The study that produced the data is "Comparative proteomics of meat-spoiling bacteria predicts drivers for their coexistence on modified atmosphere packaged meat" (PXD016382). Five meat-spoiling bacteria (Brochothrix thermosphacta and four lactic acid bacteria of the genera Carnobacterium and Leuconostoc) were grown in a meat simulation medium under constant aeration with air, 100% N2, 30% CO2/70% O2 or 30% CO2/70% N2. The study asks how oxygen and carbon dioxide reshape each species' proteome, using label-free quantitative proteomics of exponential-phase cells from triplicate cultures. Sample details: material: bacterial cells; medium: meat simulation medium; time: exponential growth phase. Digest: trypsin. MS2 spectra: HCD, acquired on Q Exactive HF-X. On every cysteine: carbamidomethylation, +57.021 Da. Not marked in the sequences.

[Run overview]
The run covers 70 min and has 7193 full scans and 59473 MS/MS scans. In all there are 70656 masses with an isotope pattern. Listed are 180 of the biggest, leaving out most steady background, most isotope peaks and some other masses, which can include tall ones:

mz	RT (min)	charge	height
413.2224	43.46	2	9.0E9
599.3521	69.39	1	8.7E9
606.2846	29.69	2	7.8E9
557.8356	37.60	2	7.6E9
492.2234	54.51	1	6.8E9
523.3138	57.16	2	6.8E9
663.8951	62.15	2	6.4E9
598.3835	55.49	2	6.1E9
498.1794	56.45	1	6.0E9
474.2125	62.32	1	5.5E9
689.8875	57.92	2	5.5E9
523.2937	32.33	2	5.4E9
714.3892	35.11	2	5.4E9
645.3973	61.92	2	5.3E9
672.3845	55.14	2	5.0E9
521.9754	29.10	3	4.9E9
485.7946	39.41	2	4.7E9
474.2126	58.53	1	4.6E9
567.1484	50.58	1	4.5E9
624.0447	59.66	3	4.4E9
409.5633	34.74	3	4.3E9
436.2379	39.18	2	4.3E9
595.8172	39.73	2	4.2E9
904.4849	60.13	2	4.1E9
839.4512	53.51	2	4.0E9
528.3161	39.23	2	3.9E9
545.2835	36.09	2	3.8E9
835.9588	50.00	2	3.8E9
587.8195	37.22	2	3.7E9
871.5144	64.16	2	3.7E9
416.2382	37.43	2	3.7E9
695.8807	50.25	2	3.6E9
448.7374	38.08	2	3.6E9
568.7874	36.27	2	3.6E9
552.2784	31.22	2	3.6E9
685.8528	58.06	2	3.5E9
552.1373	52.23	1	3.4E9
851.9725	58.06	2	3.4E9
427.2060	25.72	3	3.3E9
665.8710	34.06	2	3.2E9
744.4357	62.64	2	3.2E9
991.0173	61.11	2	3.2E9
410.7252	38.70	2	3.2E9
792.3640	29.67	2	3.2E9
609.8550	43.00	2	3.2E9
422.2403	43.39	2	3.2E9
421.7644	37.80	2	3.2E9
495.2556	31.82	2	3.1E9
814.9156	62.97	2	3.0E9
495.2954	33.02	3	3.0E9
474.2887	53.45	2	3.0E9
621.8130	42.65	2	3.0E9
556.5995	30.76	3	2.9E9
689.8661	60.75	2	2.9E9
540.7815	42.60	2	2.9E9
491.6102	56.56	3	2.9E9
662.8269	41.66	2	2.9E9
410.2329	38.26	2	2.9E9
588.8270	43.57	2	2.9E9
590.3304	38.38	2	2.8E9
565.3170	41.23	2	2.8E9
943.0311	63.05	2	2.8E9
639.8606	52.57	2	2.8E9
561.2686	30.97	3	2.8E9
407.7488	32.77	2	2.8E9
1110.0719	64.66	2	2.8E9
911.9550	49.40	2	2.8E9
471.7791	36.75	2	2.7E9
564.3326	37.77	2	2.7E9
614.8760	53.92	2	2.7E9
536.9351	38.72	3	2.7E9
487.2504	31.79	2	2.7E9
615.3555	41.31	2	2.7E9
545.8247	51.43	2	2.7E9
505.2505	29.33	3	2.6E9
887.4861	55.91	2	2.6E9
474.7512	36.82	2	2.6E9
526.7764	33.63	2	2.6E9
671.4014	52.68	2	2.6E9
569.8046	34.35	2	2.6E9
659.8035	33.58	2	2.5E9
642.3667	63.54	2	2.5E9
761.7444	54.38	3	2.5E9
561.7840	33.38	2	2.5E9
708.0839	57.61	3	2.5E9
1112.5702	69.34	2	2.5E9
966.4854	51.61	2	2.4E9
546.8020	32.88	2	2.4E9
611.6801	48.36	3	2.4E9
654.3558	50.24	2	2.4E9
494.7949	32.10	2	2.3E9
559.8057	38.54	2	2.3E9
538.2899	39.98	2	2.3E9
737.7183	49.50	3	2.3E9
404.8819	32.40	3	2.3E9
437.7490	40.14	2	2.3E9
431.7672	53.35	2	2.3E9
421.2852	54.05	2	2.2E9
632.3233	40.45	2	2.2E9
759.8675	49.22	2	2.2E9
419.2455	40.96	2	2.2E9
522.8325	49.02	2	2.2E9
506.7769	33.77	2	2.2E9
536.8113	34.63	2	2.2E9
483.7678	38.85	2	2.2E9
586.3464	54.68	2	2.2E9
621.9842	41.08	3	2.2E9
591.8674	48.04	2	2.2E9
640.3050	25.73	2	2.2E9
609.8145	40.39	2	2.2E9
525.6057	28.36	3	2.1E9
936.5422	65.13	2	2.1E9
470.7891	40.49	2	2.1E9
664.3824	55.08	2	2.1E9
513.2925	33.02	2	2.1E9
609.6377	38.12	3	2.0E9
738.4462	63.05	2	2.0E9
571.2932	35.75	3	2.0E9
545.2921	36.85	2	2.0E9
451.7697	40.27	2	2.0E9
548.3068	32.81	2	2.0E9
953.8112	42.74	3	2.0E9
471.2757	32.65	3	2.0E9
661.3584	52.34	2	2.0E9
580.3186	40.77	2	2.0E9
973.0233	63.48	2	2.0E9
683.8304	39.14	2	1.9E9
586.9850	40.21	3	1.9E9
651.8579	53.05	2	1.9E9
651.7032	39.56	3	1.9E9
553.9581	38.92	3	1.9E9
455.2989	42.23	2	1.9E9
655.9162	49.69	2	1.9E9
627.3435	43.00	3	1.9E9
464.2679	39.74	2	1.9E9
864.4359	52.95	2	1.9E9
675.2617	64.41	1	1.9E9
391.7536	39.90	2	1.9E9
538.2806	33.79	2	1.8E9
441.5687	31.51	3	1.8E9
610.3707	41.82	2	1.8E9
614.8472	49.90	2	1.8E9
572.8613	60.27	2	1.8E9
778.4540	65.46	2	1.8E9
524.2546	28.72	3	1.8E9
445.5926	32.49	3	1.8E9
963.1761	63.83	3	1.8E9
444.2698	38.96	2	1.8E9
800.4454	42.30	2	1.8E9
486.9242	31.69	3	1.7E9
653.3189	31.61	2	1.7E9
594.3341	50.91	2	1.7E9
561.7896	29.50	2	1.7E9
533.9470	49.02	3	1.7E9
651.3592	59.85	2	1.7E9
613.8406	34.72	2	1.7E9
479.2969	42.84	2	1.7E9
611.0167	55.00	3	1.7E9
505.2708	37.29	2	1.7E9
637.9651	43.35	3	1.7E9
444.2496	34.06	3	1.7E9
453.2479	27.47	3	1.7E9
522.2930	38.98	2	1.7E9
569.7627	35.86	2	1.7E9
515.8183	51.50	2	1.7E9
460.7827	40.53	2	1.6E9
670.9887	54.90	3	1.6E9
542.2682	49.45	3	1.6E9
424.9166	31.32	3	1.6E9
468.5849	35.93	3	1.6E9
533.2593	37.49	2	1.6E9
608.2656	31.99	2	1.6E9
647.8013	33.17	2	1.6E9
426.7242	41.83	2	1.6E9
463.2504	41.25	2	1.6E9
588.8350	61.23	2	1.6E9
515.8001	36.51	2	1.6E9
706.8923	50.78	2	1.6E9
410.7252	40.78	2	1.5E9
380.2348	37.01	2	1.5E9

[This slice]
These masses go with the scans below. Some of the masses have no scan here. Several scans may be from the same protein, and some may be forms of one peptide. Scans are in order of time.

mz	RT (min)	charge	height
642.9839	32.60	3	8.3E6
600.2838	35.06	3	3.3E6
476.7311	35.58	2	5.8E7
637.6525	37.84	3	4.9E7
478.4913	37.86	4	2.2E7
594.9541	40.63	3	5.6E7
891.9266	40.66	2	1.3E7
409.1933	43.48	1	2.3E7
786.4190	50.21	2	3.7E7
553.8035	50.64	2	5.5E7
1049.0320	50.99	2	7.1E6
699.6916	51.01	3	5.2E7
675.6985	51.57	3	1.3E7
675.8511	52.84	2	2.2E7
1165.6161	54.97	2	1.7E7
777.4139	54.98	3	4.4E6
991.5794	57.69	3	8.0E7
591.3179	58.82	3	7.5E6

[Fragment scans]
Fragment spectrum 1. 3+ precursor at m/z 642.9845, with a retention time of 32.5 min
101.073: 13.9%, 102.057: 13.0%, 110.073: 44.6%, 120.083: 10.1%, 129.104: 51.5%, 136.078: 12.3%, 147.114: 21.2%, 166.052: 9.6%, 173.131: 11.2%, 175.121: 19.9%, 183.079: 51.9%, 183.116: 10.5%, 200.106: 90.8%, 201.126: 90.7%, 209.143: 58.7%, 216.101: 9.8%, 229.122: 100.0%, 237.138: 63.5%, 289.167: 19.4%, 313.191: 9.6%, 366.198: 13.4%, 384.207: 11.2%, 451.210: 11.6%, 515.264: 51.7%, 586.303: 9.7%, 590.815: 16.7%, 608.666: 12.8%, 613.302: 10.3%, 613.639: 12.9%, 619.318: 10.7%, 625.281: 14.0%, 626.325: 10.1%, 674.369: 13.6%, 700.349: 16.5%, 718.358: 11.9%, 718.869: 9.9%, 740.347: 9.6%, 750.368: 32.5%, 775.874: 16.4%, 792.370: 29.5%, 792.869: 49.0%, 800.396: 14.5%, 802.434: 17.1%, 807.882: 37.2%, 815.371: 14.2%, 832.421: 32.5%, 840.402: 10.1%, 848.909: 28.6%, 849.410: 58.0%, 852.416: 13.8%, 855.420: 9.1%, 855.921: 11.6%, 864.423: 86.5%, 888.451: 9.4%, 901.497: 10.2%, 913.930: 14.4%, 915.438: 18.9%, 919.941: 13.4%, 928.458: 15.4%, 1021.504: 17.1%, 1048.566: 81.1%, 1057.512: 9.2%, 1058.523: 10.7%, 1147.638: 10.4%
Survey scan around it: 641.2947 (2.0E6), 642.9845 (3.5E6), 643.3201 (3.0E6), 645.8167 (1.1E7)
Best hit: AQLDFDEQKAEEM(+15.99)TKK
Reliability: 0.90
Assigned peaks: Q immonium (101.073), E immonium (102.057), F immonium (120.083), y1-H2O+ (129.104), y1+ (147.114), b2-NH3+ (183.079), b2+ (200.106), b3+ (313.191), y10++ (619.318), y12++ (750.368), y13++ (807.882), y14-CH4SO++ (832.421), y14-H2O++ (855.420), y14-H2O++ isotope (855.921), y14++ (864.423), y15-NH3++ (919.941), y15++ (928.458), b9-H2O+ (1057.512), b9-H2O+ isotope (1058.523)

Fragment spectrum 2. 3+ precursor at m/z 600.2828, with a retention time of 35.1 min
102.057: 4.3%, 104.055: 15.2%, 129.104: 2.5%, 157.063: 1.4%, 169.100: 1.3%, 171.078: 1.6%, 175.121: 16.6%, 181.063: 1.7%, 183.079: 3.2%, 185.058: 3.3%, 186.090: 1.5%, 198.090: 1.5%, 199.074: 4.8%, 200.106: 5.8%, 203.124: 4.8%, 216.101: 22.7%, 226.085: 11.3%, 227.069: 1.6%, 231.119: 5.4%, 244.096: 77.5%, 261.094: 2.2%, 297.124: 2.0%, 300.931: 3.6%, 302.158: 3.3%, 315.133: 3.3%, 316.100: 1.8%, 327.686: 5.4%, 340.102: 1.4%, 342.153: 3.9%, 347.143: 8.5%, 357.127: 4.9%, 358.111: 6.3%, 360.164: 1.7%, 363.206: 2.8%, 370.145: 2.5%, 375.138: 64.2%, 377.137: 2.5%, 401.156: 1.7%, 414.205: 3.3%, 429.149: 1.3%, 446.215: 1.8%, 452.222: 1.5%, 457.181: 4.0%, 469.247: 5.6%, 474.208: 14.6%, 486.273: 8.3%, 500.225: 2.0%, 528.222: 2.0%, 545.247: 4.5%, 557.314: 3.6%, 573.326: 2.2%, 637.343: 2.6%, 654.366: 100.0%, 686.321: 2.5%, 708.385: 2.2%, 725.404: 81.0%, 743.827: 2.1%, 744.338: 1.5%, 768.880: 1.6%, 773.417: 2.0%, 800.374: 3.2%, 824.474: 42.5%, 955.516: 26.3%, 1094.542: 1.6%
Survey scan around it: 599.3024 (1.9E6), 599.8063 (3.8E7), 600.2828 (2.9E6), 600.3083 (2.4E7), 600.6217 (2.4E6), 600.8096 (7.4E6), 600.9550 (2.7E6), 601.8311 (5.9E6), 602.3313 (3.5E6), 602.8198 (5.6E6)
Against scan 1, this peptide measures about 128.11 Da lighter. Shared peaks include scan 1's b2+. Moved by the same mass, divided by the ion's charge: that scan's y12++ to 686.321 (y11++ here), y13++ to 743.827 (y12++ here), y14++ to 800.374 (y13++ here).
Best hit: AQLDFDEQKAEEM(+15.99)TK
Reliability: 0.60
Assigned peaks: M immonium (104.055), y1-H2O+ (129.104), b2-NH3+ (183.079), b2+ (200.106), y11++ (686.321), y12++ (743.827), y13++ (800.374)

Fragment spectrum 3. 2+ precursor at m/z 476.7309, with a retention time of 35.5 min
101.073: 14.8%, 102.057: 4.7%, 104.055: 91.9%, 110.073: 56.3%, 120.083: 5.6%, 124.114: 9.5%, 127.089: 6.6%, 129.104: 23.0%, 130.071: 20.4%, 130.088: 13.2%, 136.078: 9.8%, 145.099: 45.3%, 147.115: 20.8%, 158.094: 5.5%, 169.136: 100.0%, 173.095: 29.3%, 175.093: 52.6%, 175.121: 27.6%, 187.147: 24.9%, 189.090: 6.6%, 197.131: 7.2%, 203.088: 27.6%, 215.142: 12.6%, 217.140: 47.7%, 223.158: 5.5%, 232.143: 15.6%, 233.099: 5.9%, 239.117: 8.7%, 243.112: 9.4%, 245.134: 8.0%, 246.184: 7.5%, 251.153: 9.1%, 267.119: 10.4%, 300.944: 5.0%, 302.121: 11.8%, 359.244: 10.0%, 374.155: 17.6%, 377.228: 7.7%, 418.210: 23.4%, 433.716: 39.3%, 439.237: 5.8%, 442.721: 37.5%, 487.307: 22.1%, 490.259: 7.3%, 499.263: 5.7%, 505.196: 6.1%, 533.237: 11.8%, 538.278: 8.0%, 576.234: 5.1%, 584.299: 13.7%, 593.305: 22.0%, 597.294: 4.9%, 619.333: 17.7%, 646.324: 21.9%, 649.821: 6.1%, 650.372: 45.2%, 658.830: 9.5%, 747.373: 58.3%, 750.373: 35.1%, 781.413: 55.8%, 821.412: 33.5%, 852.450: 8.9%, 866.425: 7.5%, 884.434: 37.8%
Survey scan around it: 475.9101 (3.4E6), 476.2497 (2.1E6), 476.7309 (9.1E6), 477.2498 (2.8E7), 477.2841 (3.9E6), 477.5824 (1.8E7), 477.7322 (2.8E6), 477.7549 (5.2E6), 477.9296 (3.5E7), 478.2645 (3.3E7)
Best hit: MAMNQMVK
Reliability: 0.99
Assigned peaks: Q immonium (101.073), M immonium (104.055), y1-H2O+ (129.104), y1-NH3+ (130.088), y1+ (147.115), a2+ (175.093), b2+ (203.088), y2+ (246.184), int. MNQ (374.155), y3+ (377.228), int. MNQM (505.196), b5+ (576.234), y5+ (619.333), y6+ (750.373), y7+ (821.412)

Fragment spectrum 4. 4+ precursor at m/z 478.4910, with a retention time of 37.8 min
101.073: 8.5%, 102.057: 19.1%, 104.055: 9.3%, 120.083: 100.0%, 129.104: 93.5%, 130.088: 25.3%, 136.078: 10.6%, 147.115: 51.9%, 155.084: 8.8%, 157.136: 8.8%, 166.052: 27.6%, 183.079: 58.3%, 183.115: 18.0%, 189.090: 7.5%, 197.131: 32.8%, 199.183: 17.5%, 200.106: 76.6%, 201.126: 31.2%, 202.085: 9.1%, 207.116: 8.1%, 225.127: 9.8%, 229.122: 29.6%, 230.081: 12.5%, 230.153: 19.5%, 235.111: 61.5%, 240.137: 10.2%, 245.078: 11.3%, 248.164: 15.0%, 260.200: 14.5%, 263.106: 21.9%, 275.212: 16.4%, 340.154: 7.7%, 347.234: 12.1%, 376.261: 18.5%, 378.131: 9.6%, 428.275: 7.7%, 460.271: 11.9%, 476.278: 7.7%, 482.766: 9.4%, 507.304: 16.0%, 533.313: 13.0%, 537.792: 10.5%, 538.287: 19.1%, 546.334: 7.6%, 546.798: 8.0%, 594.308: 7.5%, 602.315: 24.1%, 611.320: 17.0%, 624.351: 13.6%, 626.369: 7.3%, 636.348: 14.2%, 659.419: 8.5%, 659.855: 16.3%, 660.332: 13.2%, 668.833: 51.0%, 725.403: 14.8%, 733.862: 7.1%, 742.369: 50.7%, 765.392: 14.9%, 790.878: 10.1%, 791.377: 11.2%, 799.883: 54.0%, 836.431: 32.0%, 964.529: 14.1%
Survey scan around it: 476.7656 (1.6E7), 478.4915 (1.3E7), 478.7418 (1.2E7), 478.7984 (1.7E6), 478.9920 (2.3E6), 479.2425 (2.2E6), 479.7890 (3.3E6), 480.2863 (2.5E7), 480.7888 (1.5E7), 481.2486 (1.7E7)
Relative to scan 1, this peptide measures about 16.00 Da lighter. The peaks in common include that scan's b2+ and y1+. Shifted by that mass, divided by the ion's charge: scan 1's y10++ to 611.320, y12++ to 742.369, y13++ to 799.883.
Best hit: AQLDFDEQKAEEMTKK
Reliability: 0.99
Assigned peaks: Q immonium (101.073), E immonium (102.057), M immonium (104.055), F immonium (120.083), y1-H2O+ (129.104), y1-NH3+ (130.088), y1+ (147.115), b2-NH3+ (183.079), b2+ (200.106), int. LD-CO (201.126), int. LD (229.122), int. TK (230.153), int. DF-CO (235.111), int. DE (245.078), int. DF (263.106), y2+ (275.212), y3+ (376.261), y8++ (482.766), y4+ (507.304), y9-H2O++ (537.792), y9-NH3++ (538.287), y9++ (546.798), y10-H2O++ (602.315), y10++ (611.320), y5+ (636.348), y11++ (668.833), y12-NH3++ (733.862), y12++ (742.369), y6+ (765.392), y13-H2O++ (790.878), y13-NH3++ (791.377), y13++ (799.883), y7+ (836.431), y8+ (964.529)

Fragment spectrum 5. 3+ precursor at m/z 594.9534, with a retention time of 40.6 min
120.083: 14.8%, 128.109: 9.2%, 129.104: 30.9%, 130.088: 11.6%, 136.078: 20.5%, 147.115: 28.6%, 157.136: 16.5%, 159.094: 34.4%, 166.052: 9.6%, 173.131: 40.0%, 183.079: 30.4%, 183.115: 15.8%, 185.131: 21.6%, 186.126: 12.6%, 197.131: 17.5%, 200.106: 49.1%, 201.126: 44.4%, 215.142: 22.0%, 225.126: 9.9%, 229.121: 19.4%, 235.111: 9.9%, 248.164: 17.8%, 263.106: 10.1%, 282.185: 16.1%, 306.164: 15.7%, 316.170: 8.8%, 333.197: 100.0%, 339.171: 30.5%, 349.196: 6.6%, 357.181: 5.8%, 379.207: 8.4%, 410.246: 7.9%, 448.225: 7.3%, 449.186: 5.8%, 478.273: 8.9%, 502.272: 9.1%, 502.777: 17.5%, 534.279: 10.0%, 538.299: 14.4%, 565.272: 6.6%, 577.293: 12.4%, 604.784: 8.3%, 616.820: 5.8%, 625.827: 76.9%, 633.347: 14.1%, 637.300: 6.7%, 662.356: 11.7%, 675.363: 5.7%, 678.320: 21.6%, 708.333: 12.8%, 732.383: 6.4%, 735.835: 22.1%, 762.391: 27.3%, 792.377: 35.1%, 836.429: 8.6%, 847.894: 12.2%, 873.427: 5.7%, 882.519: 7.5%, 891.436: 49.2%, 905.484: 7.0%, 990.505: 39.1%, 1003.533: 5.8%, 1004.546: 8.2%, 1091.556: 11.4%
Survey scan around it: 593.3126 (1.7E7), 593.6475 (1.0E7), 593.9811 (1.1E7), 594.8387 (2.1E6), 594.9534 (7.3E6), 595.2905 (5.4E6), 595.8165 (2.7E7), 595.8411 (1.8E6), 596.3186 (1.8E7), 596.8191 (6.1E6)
Against scan 4, this peptide measures about 128.10 Da lighter. Recurring here: that scan's b2+ and y1+. Moved by the same mass: that scan's y3+ to 248.164 (y2+ here), y4+ to 379.207 (y3+ here), y6+ to 637.300 (y5+ here), y7+ to 708.333 (y6+ here), y8+ to 836.429 (y7+ here).
Best hit: AQLDFDEQKAEEMTK
Reliability: 0.99
Assigned peaks: F immonium (120.083), y1-H2O+ (129.104), y1-NH3+ (130.088), y1+ (147.115), b2-NH3+ (183.079), b2+ (200.106), y2+ (248.164), int. QLD (357.181), y3+ (379.207), b10-NH3++ (565.272), y10++ (604.784), y5+ (637.300), y11++ (678.320), y6+ (708.333), y12++ (735.835), y13++ (792.377), y7+ (836.429), y14-NH3++ (847.894)
Another precursor seems to contribute: VTVEEVNAAMK, 2+, precursor 595.82. Ions: b2+ (201.126), y3+ (349.196), y5+ (534.279), y6+ (633.347), y7+ (762.391), y8+ (891.436), y9+ (990.505), y10+ (1091.556)

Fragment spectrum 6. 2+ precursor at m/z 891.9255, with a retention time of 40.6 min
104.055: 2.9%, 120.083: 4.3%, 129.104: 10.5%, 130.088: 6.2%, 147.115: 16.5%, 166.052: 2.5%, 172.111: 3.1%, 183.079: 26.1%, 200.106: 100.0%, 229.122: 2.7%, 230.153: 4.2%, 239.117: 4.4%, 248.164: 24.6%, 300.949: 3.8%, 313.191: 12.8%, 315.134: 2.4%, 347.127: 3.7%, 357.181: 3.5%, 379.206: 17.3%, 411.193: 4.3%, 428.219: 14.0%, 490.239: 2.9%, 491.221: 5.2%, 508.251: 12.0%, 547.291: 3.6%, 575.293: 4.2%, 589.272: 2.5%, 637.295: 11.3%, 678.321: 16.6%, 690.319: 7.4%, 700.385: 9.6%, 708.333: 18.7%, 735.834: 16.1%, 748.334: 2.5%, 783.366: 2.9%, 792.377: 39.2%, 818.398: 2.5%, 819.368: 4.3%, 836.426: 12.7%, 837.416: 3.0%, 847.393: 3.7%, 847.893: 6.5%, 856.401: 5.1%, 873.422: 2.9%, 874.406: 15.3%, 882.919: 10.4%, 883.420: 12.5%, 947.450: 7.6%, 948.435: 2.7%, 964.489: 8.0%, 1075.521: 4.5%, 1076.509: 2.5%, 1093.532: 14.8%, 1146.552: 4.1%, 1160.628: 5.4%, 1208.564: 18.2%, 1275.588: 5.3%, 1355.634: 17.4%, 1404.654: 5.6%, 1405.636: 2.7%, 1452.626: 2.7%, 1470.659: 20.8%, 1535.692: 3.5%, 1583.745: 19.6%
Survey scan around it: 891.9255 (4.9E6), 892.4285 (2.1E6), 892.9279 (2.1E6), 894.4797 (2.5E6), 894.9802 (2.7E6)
Same neutral mass as scan 5, in a different charge state and at about the same time. The peaks in common include scan 5's y2+, y3+, y5+, y6+, y7+, y11++, y12++ and y13++.
Best hit: AQLDFDEQKAEEMTK
Reliability: 0.99
Assigned peaks: M immonium (104.055), F immonium (120.083), y1-H2O+ (129.104), y1-NH3+ (130.088), y1+ (147.115), a2+ (172.111), b2-NH3+ (183.079), b2+ (200.106), int. LD (229.122), y2-H2O+ (230.153), y2+ (248.164), b3+ (313.191), int. QLD (357.181), y3+ (379.206), b4-NH3+ (411.193), b4+ (428.219), y4-H2O+ (490.239), y4-NH3+ (491.221), y4+ (508.251), a5+ (547.291), b5+ (575.293), y5+ (637.295), y11++ (678.321), b6+ (690.319), y6+ (708.333), y12++ (735.834), y13-H2O++ (783.366), y13++ (792.377), b7+ (819.368), y7+ (836.426), y14-NH3++ (847.893), y14++ (856.401), precursor-H2O++ (882.919), precursor-NH3++ (883.420), y8+ (964.489), b9+ (1075.521), y9-NH3+ (1076.509), y9+ (1093.532), b10+ (1146.552), y10+ (1208.564), y11+ (1355.634), b12+ (1404.654), y12+ (1470.659), b13+ (1535.692), y13+ (1583.745)

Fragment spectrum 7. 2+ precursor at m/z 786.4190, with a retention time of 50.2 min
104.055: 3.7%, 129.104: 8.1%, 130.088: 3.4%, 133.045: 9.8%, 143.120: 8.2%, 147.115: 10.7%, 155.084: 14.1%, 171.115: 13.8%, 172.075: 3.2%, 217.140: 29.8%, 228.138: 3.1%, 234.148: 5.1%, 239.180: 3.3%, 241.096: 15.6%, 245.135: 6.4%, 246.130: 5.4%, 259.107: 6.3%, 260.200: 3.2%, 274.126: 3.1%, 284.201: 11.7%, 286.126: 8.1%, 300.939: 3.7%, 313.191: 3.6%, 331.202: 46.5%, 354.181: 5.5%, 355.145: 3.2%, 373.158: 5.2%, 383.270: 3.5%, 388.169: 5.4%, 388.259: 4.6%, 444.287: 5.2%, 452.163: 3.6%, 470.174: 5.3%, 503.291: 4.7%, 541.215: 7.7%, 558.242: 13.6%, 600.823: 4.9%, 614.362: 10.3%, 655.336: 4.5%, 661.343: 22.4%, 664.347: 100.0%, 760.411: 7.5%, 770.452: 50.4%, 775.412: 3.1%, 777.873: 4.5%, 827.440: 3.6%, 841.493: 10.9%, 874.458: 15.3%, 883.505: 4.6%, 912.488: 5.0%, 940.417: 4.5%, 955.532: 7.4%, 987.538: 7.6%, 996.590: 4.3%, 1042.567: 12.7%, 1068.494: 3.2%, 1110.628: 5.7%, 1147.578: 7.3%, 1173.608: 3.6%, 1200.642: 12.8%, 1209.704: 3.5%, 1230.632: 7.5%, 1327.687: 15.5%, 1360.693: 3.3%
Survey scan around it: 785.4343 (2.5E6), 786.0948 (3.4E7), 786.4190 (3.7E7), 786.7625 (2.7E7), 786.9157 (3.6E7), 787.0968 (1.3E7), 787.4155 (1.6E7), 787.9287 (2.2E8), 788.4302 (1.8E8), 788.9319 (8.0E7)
Best hit: MIPGMSNAPGLDQIK
Reliability: 0.90
Assigned peaks: M immonium (104.055), y1-H2O+ (129.104), y1-NH3+ (130.088), int. GL-CO (143.120), y1+ (147.115), int. PG (155.084), int. GL (171.115), a2+ (217.140), b2+ (245.135), y2+ (260.200), int. PGM (286.126), int. PGMS (373.158), y3+ (388.259), y4+ (503.291), int. PGMSNA (558.242), y13-H2O++ (655.336), y13++ (664.347), y7+ (770.452), y8+ (841.493), y9+ (955.532), y10+ (1042.567), y11+ (1173.608), y12+ (1230.632), y13+ (1327.687)

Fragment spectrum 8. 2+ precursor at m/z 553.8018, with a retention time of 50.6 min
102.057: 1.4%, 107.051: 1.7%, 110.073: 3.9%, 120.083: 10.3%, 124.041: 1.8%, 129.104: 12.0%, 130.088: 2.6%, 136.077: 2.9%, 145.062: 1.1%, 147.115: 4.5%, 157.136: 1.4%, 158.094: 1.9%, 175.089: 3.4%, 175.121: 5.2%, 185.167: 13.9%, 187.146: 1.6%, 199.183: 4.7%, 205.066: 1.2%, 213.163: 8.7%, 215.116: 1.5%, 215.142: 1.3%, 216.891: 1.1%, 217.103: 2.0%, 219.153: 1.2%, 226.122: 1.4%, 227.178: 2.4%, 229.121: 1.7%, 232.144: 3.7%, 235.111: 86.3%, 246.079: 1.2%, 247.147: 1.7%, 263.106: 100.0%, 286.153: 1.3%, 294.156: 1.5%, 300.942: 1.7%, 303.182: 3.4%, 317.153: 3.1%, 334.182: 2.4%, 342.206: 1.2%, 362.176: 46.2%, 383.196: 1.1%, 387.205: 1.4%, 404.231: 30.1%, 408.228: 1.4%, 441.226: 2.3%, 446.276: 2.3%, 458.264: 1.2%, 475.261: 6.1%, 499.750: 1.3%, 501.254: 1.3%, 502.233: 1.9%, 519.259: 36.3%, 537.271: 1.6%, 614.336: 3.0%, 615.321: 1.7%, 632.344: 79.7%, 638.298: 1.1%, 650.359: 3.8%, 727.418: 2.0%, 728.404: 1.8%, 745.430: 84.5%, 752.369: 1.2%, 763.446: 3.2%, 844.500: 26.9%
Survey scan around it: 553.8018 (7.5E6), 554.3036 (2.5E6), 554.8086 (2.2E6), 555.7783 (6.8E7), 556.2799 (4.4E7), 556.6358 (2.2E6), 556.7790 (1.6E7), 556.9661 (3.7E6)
Best hit: DFVIIDTAGR
Reliability: 0.99
Assigned peaks: F immonium (120.083), y1-NH3+ (158.094), y1+ (175.121), int. VI-CO (185.167), int. II-CO (199.183), int. VI (213.163), y2-NH3+ (215.116), int. FV-CO (219.153), int. II (227.178), int. ID (229.121), y2+ (232.144), a2+ (235.111), int. FV (247.147), b2+ (263.106), y3-NH3+ (286.153), y3+ (303.182), a3+ (334.182), int. IID (342.206), b3+ (362.176), y4-NH3+ (387.205), y4+ (404.231), b4+ (475.261), y5-NH3+ (502.233), y5+ (519.259), y6-H2O+ (614.336), y6-NH3+ (615.321), y6+ (632.344), y7-H2O+ (727.418), y7-NH3+ (728.404), y7+ (745.430), y8+ (844.500)

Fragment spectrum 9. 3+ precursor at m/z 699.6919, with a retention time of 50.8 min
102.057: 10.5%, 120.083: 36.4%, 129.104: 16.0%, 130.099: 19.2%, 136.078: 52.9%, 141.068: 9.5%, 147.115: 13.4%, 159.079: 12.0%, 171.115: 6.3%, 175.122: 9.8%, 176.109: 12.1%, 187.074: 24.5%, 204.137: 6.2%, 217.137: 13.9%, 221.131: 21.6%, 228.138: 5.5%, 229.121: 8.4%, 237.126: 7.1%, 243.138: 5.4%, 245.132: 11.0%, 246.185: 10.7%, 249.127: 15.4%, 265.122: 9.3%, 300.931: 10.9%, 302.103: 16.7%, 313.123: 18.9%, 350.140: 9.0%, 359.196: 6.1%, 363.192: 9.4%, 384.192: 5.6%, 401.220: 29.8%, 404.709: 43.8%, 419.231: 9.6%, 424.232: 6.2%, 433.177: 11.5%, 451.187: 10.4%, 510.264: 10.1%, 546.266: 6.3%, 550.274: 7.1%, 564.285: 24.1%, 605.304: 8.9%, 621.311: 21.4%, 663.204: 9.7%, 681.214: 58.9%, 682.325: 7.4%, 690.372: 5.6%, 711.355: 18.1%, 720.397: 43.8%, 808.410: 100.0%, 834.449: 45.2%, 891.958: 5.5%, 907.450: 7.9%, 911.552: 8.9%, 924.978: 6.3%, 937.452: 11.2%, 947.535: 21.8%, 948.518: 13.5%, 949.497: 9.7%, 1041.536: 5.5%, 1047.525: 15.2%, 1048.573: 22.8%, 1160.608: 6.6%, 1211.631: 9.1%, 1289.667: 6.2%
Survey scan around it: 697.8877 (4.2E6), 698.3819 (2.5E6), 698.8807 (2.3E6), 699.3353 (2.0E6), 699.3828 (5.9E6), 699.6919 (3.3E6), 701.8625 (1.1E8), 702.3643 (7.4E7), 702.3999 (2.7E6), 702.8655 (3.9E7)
Best hit: FTGQGEKLDALEPFYPER
Reliability: 0.90
Assigned peaks: E immonium (102.057), F immonium (120.083), Y immonium (136.078), y1+ (175.122), a2+ (221.131), b2+ (249.127), y3-NH3+ (384.192), y3+ (401.220), y6++ (404.709), y4+ (564.285), y5+ (711.355), y6+ (808.410), y16++ (924.978), y7+ (937.452), b10+ (1047.525), b11+ (1160.608)
Another precursor seems to contribute: ADDFDLVAMSQGK, 2+, precursor 698.83. Ions: y1+ (147.115), b2+ (187.074), y2+ (204.137), b3+ (302.103), y4+ (419.231), y5+ (550.274), y6+ (621.311)

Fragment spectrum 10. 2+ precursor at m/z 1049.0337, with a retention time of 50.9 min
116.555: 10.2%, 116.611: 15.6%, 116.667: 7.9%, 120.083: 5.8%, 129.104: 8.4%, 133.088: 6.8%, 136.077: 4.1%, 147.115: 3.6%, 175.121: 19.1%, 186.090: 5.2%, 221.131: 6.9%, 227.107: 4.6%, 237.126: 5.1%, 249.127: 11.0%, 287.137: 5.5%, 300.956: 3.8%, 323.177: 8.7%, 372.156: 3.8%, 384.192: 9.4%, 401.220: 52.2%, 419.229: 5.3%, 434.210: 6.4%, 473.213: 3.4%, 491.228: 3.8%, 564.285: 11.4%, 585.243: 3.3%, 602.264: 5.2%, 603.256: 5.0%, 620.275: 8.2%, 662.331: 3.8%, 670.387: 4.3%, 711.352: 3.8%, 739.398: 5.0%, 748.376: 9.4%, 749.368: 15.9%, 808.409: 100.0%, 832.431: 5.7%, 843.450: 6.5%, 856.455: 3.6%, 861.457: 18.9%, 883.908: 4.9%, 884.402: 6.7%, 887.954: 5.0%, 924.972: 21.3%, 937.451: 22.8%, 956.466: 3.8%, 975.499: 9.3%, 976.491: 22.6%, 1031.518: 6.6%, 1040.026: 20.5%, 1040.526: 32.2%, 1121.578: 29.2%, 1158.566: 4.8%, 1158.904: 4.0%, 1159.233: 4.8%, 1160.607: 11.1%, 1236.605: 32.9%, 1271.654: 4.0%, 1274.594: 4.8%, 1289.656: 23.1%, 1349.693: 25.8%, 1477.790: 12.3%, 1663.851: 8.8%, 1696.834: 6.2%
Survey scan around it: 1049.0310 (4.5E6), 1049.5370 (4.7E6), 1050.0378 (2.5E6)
Same neutral mass as scan 9, in a different charge state and at about the same time. Shared peaks include scan 9's b11+, y1+, y3+, y4+, y5+, y6+, y7+ and y16++.
Best hit: FTGQGEKLDALEPFYPER
Reliability: 0.99
Assigned peaks: F immonium (120.083), Y immonium (136.077), y1+ (175.121), int. GQ (186.090), a2+ (221.131), int. EP (227.107), b2+ (249.127), y2-NH3+ (287.137), int. GQGE (372.156), y3-NH3+ (384.192), y3+ (401.220), b4+ (434.210), b5+ (491.228), y4+ (564.285), b6-H2O+ (602.264), b6+ (620.275), y5+ (711.352), y12++ (739.398), b7+ (748.376), y6+ (808.409), y14++ (832.431), b8-H2O+ (843.450), b8+ (861.457), y15-NH3++ (887.954), y16++ (924.972), y7+ (937.451), y17++ (975.499), b9+ (976.491), precursor-H2O++ (1040.026), precursor-NH3++ (1040.526), y9+ (1121.578), b11+ (1160.607), y10+ (1236.605), b12-H2O+ (1271.654), b12+ (1289.656), y11+ (1349.693), y12+ (1477.790), y14+ (1663.851), b15+ (1696.834)

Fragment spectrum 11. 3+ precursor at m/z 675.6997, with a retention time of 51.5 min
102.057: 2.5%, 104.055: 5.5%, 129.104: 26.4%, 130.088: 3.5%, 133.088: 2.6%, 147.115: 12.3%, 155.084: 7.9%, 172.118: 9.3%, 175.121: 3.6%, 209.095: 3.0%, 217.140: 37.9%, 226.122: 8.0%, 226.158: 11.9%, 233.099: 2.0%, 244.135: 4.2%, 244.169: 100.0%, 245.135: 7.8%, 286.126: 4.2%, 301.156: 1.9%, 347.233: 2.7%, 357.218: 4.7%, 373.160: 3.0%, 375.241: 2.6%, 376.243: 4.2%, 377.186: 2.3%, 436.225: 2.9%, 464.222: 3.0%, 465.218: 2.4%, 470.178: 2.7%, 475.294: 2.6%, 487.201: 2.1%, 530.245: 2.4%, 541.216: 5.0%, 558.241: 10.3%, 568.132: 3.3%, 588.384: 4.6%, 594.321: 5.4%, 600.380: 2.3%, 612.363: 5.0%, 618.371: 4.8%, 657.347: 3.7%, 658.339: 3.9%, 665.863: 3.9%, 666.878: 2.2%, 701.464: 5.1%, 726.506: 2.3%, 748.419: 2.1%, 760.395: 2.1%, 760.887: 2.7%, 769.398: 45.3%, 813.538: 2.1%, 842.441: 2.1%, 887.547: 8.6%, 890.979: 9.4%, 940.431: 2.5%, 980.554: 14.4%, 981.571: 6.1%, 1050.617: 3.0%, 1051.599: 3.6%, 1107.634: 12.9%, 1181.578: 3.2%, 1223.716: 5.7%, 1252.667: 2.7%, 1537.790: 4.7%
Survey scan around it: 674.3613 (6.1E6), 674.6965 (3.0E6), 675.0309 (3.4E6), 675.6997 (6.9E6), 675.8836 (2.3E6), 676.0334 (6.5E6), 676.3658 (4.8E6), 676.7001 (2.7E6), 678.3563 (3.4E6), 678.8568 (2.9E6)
Against scan 7, the neutral mass is about 453.25 Da heavier. Shared peaks include scan 7's b2+ and y1+. Shifted by that mass, divided by the ion's charge: that scan's y7+ to 1223.716 (y11+ here), y13++ to 890.979 (y17++ here).
Best hit: MIPGMSNAPGLDQIKIDPK
Reliability: 0.90
Assigned peaks: M immonium (104.055), y1-H2O+ (129.104), y1-NH3+ (130.088), y1+ (147.115), int. PG (155.084), a2+ (217.140), int. APG (226.122), y2-H2O+ (226.158), y2+ (244.169), b2+ (245.135), int. PGM (286.126), int. KID (357.218), int. PGMS (373.160), int. PGMSN (487.201), int. PGMSNA (558.241), y17+++ (594.321), y5+ (600.380), y11++ (612.363), y14++ (748.419), y17++ (890.979), y11+ (1223.716)
Another precursor seems to contribute: DKGYWIIQSIK, 2+, precursor 675.89. Ions: b2+ (244.135), b3+ (301.156), y3+ (347.233), b4+ (464.222), y4+ (475.294), y6+ (701.464), y7+ (887.547), y8+ (1050.617), y9+ (1107.634)

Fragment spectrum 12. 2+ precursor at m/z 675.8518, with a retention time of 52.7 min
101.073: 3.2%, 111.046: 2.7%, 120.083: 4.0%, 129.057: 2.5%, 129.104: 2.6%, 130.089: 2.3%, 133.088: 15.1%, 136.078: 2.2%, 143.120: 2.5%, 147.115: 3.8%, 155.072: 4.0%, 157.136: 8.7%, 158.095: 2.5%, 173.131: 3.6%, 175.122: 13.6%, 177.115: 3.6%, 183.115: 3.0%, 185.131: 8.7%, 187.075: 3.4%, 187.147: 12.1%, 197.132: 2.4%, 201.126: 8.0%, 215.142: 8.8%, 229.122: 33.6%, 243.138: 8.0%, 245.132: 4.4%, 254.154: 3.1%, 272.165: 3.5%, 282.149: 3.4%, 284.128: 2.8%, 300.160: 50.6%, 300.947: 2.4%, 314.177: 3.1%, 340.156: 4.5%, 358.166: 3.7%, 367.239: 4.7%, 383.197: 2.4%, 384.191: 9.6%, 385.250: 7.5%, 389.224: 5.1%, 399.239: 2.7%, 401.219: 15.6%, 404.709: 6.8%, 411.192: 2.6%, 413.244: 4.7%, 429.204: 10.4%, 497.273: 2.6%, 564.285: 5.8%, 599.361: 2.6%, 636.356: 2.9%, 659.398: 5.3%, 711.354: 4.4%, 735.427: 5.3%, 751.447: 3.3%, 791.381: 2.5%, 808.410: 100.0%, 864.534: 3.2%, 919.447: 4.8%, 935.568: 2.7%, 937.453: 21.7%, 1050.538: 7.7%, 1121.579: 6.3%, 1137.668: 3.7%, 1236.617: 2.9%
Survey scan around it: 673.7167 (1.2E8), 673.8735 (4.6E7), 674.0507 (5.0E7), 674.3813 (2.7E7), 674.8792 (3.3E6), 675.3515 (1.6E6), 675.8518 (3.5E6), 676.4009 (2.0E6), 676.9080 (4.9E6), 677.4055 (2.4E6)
Best hit: LDALEPFYPER selected as M+1
Reliability: 0.99
Assigned peaks: F immonium (120.083), Y immonium (136.078), int. AL-CO (157.136), y1-NH3+ (158.095), y1+ (175.122), int. AL (185.131), int. DA (187.075), a2+ (201.126), int. LE-CO (215.142), b2+ (229.122), int. LE (243.138), int. PF (245.132), a3+ (272.165), b3-H2O+ (282.149), b3+ (300.160), int. ALE (314.177), y3-NH3+ (384.191), a4+ (385.250), y3+ (401.219), y6++ (404.709), b4+ (413.244), int. DALE (429.204), y4+ (564.285), y5+ (711.354), y6-NH3+ (791.381), y6+ (808.410), y7-H2O+ (919.447), y7+ (937.453), y8+ (1050.538), y9+ (1121.579), y10+ (1236.617)

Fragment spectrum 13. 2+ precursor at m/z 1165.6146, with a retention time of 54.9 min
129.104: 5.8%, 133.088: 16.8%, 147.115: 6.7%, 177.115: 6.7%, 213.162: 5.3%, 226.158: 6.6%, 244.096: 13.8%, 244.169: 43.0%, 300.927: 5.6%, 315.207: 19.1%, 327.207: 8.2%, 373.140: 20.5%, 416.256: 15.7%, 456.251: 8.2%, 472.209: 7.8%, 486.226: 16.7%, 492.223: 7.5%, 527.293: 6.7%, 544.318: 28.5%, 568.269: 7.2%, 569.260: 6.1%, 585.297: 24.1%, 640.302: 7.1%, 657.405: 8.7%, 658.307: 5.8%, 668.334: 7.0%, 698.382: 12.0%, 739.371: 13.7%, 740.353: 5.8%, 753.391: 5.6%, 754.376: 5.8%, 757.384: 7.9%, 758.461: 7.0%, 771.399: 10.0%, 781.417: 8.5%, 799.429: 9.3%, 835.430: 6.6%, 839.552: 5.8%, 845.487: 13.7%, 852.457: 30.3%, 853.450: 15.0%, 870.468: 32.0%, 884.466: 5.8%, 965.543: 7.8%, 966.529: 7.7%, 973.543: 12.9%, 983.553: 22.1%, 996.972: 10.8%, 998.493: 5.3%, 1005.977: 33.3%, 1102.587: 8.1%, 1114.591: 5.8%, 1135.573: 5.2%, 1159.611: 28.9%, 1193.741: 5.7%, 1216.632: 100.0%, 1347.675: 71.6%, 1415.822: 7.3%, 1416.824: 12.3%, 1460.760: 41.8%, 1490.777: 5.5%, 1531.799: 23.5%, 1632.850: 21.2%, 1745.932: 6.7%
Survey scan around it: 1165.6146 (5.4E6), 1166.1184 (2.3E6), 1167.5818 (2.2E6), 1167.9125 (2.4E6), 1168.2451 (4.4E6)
Best hit: IVNEELTALMGGEQSTIQTAPK
Reliability: 0.99
Assigned peaks: y1-H2O+ (129.104), y1+ (147.115), b2+ (213.162), y2-H2O+ (226.158), int. NE (244.096), y2+ (244.169), y3+ (315.207), b3+ (327.207), int. NEE (373.140), y4+ (416.256), b4+ (456.251), int. VNEE (472.209), int. NEEL (486.226), y5-NH3+ (527.293), y5+ (544.318), b5-NH3+ (568.269), b5+ (585.297), y6+ (657.405), b6+ (698.382), b7-H2O+ (781.417), b7+ (799.429), y8+ (845.487), b8-H2O+ (852.457), b8-NH3+ (853.450), b8+ (870.468), b9-H2O+ (965.543), b9-NH3+ (966.529), y9+ (973.543), b9+ (983.553), y10+ (1102.587), b10+ (1114.591), y11+ (1159.611), y12+ (1216.632), y13+ (1347.675), y14+ (1460.760), y15+ (1531.799), y16+ (1632.850), y17+ (1745.932)

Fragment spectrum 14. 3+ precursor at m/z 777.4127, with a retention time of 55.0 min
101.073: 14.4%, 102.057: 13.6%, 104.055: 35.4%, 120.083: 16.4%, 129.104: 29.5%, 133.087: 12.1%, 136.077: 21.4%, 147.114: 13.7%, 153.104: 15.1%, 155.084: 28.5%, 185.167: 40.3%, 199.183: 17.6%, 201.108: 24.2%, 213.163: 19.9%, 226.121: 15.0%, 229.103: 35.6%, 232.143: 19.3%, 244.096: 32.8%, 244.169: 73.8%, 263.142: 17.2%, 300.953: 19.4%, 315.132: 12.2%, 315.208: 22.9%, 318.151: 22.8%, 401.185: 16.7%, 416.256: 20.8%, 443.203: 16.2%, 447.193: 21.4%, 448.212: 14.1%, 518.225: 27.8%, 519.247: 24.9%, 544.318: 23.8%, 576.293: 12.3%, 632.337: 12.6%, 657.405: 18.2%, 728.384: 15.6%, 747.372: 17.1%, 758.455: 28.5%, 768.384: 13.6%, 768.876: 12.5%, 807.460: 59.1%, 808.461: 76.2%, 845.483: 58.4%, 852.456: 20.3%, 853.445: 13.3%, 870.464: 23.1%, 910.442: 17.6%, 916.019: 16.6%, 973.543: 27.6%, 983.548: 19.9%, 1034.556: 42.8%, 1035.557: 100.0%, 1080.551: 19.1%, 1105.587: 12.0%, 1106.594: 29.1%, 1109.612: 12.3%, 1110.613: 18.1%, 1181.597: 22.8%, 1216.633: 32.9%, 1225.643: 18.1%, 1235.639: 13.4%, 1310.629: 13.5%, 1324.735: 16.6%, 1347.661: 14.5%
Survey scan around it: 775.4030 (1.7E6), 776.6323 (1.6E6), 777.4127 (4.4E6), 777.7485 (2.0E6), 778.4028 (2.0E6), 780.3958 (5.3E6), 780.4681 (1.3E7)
Same neutral mass as scan 13, in a different charge state and at about the same time. The peaks in common include scan 13's y3+, y4+, y5+, y6+, y8+, y9+, y12+ and y13+.
Best hit: IVNEELTALMGGEQSTIQTAPK
Reliability: 0.99
Assigned peaks: Q immonium (101.073), E immonium (102.057), M immonium (104.055), y1-H2O+ (129.104), y1+ (147.114), a2+ (185.167), b2+ (213.163), int. GGE (244.096), y2+ (244.169), int. GEQ (315.132), y3+ (315.208), y4+ (416.256), y5+ (544.318), y6+ (657.405), y7+ (758.455), y8+ (845.483), b8-H2O+ (852.456), b8-NH3+ (853.445), b8+ (870.464), y9+ (973.543), b9+ (983.548), y12+ (1216.633), y13+ (1347.661)

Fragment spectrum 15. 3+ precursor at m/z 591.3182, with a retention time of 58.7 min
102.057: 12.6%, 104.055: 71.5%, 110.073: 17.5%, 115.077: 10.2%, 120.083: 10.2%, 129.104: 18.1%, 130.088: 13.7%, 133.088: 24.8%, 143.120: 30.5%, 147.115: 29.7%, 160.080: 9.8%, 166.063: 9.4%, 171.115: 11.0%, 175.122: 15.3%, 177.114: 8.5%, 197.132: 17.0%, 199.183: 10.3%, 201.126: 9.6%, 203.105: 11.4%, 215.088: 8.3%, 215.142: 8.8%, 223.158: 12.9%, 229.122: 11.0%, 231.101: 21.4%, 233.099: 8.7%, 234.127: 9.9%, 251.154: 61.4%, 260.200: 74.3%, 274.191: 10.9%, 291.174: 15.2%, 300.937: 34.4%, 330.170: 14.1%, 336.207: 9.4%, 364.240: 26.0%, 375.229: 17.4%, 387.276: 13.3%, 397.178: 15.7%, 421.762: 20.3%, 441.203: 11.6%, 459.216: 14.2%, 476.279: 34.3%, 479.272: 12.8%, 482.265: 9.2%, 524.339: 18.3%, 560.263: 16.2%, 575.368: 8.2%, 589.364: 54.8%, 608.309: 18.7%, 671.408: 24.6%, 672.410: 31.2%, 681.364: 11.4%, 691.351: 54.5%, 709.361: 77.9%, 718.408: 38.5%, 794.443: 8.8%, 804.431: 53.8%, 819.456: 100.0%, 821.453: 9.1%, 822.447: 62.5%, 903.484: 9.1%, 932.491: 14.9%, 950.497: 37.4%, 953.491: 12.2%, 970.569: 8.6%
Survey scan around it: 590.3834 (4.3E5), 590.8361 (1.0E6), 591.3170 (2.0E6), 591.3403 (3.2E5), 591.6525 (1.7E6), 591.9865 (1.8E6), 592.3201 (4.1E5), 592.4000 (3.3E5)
Best hit: LHIDETLMTELTDIK
Reliability: 0.99
Assigned peaks: E immonium (102.057), M immonium (104.055), H immonium (110.073), y1-H2O+ (129.104), y1-NH3+ (130.088), y1+ (147.115), int. TL-H2O (197.132), int. ID-CO (201.126), int. ET-CO (203.105), int. MT-H2O (215.088), int. TL (215.142), a2+ (223.158), int. ID (229.122), int. ET (231.101), int. MT (233.099), b2+ (251.154), y2+ (260.200), int. LTD (330.170), b3+ (364.240), y3+ (375.229), int. IDET (459.216), y4+ (476.279), b4+ (479.272), y5+ (589.364), b5+ (608.309), a6+ (681.364), b6-H2O+ (691.351), b6+ (709.361), y6+ (718.408), b7-H2O+ (804.431), y7+ (819.456), b7+ (822.447), y8-H2O+ (932.491), y8+ (950.497), b8+ (953.491)

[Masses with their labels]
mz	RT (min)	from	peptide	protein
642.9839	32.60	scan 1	AQLDFDEQKAEEM(+15.99)TKK	ffh
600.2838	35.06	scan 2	AQLDFDEQKAEEM(+15.99)TK (uncertain)	ffh, if the peptide is right
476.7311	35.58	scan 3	MAMNQMVK	ffh
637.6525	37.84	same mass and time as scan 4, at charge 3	AQLDFDEQKAEEMTKK	ffh
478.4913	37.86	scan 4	AQLDFDEQKAEEMTKK	ffh
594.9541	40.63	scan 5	AQLDFDEQKAEEMTK	ffh
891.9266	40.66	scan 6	AQLDFDEQKAEEMTK	ffh
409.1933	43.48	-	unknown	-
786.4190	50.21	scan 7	MIPGMSNAPGLDQIK	ffh
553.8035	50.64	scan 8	DFVIIDTAGR	ffh
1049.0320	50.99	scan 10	FTGQGEKLDALEPFYPER	ffh
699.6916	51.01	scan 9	FTGQGEKLDALEPFYPER	ffh
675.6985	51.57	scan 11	MIPGMSNAPGLDQIKIDPK	ffh
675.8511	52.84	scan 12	LDALEPFYPER selected as M+1	ffh
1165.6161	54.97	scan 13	IVNEELTALMGGEQSTIQTAPK	ffh
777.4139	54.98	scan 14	IVNEELTALMGGEQSTIQTAPK	ffh
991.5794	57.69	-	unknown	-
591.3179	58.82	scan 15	LHIDETLMTELTDIK	ffh

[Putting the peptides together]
- Scans 1, 3, 4, 5, 6, 7, 8, 9, 10, 11, 12, 13, 14 and 15: 10 peptides of Signal recognition particle protein (ffh, A0A2R8A0P3). These scans cover residues 78-99, 186-210, 273-290, 308-323, 353-371 and 453-460 of its 472 residues. Scan 2 may belong here too.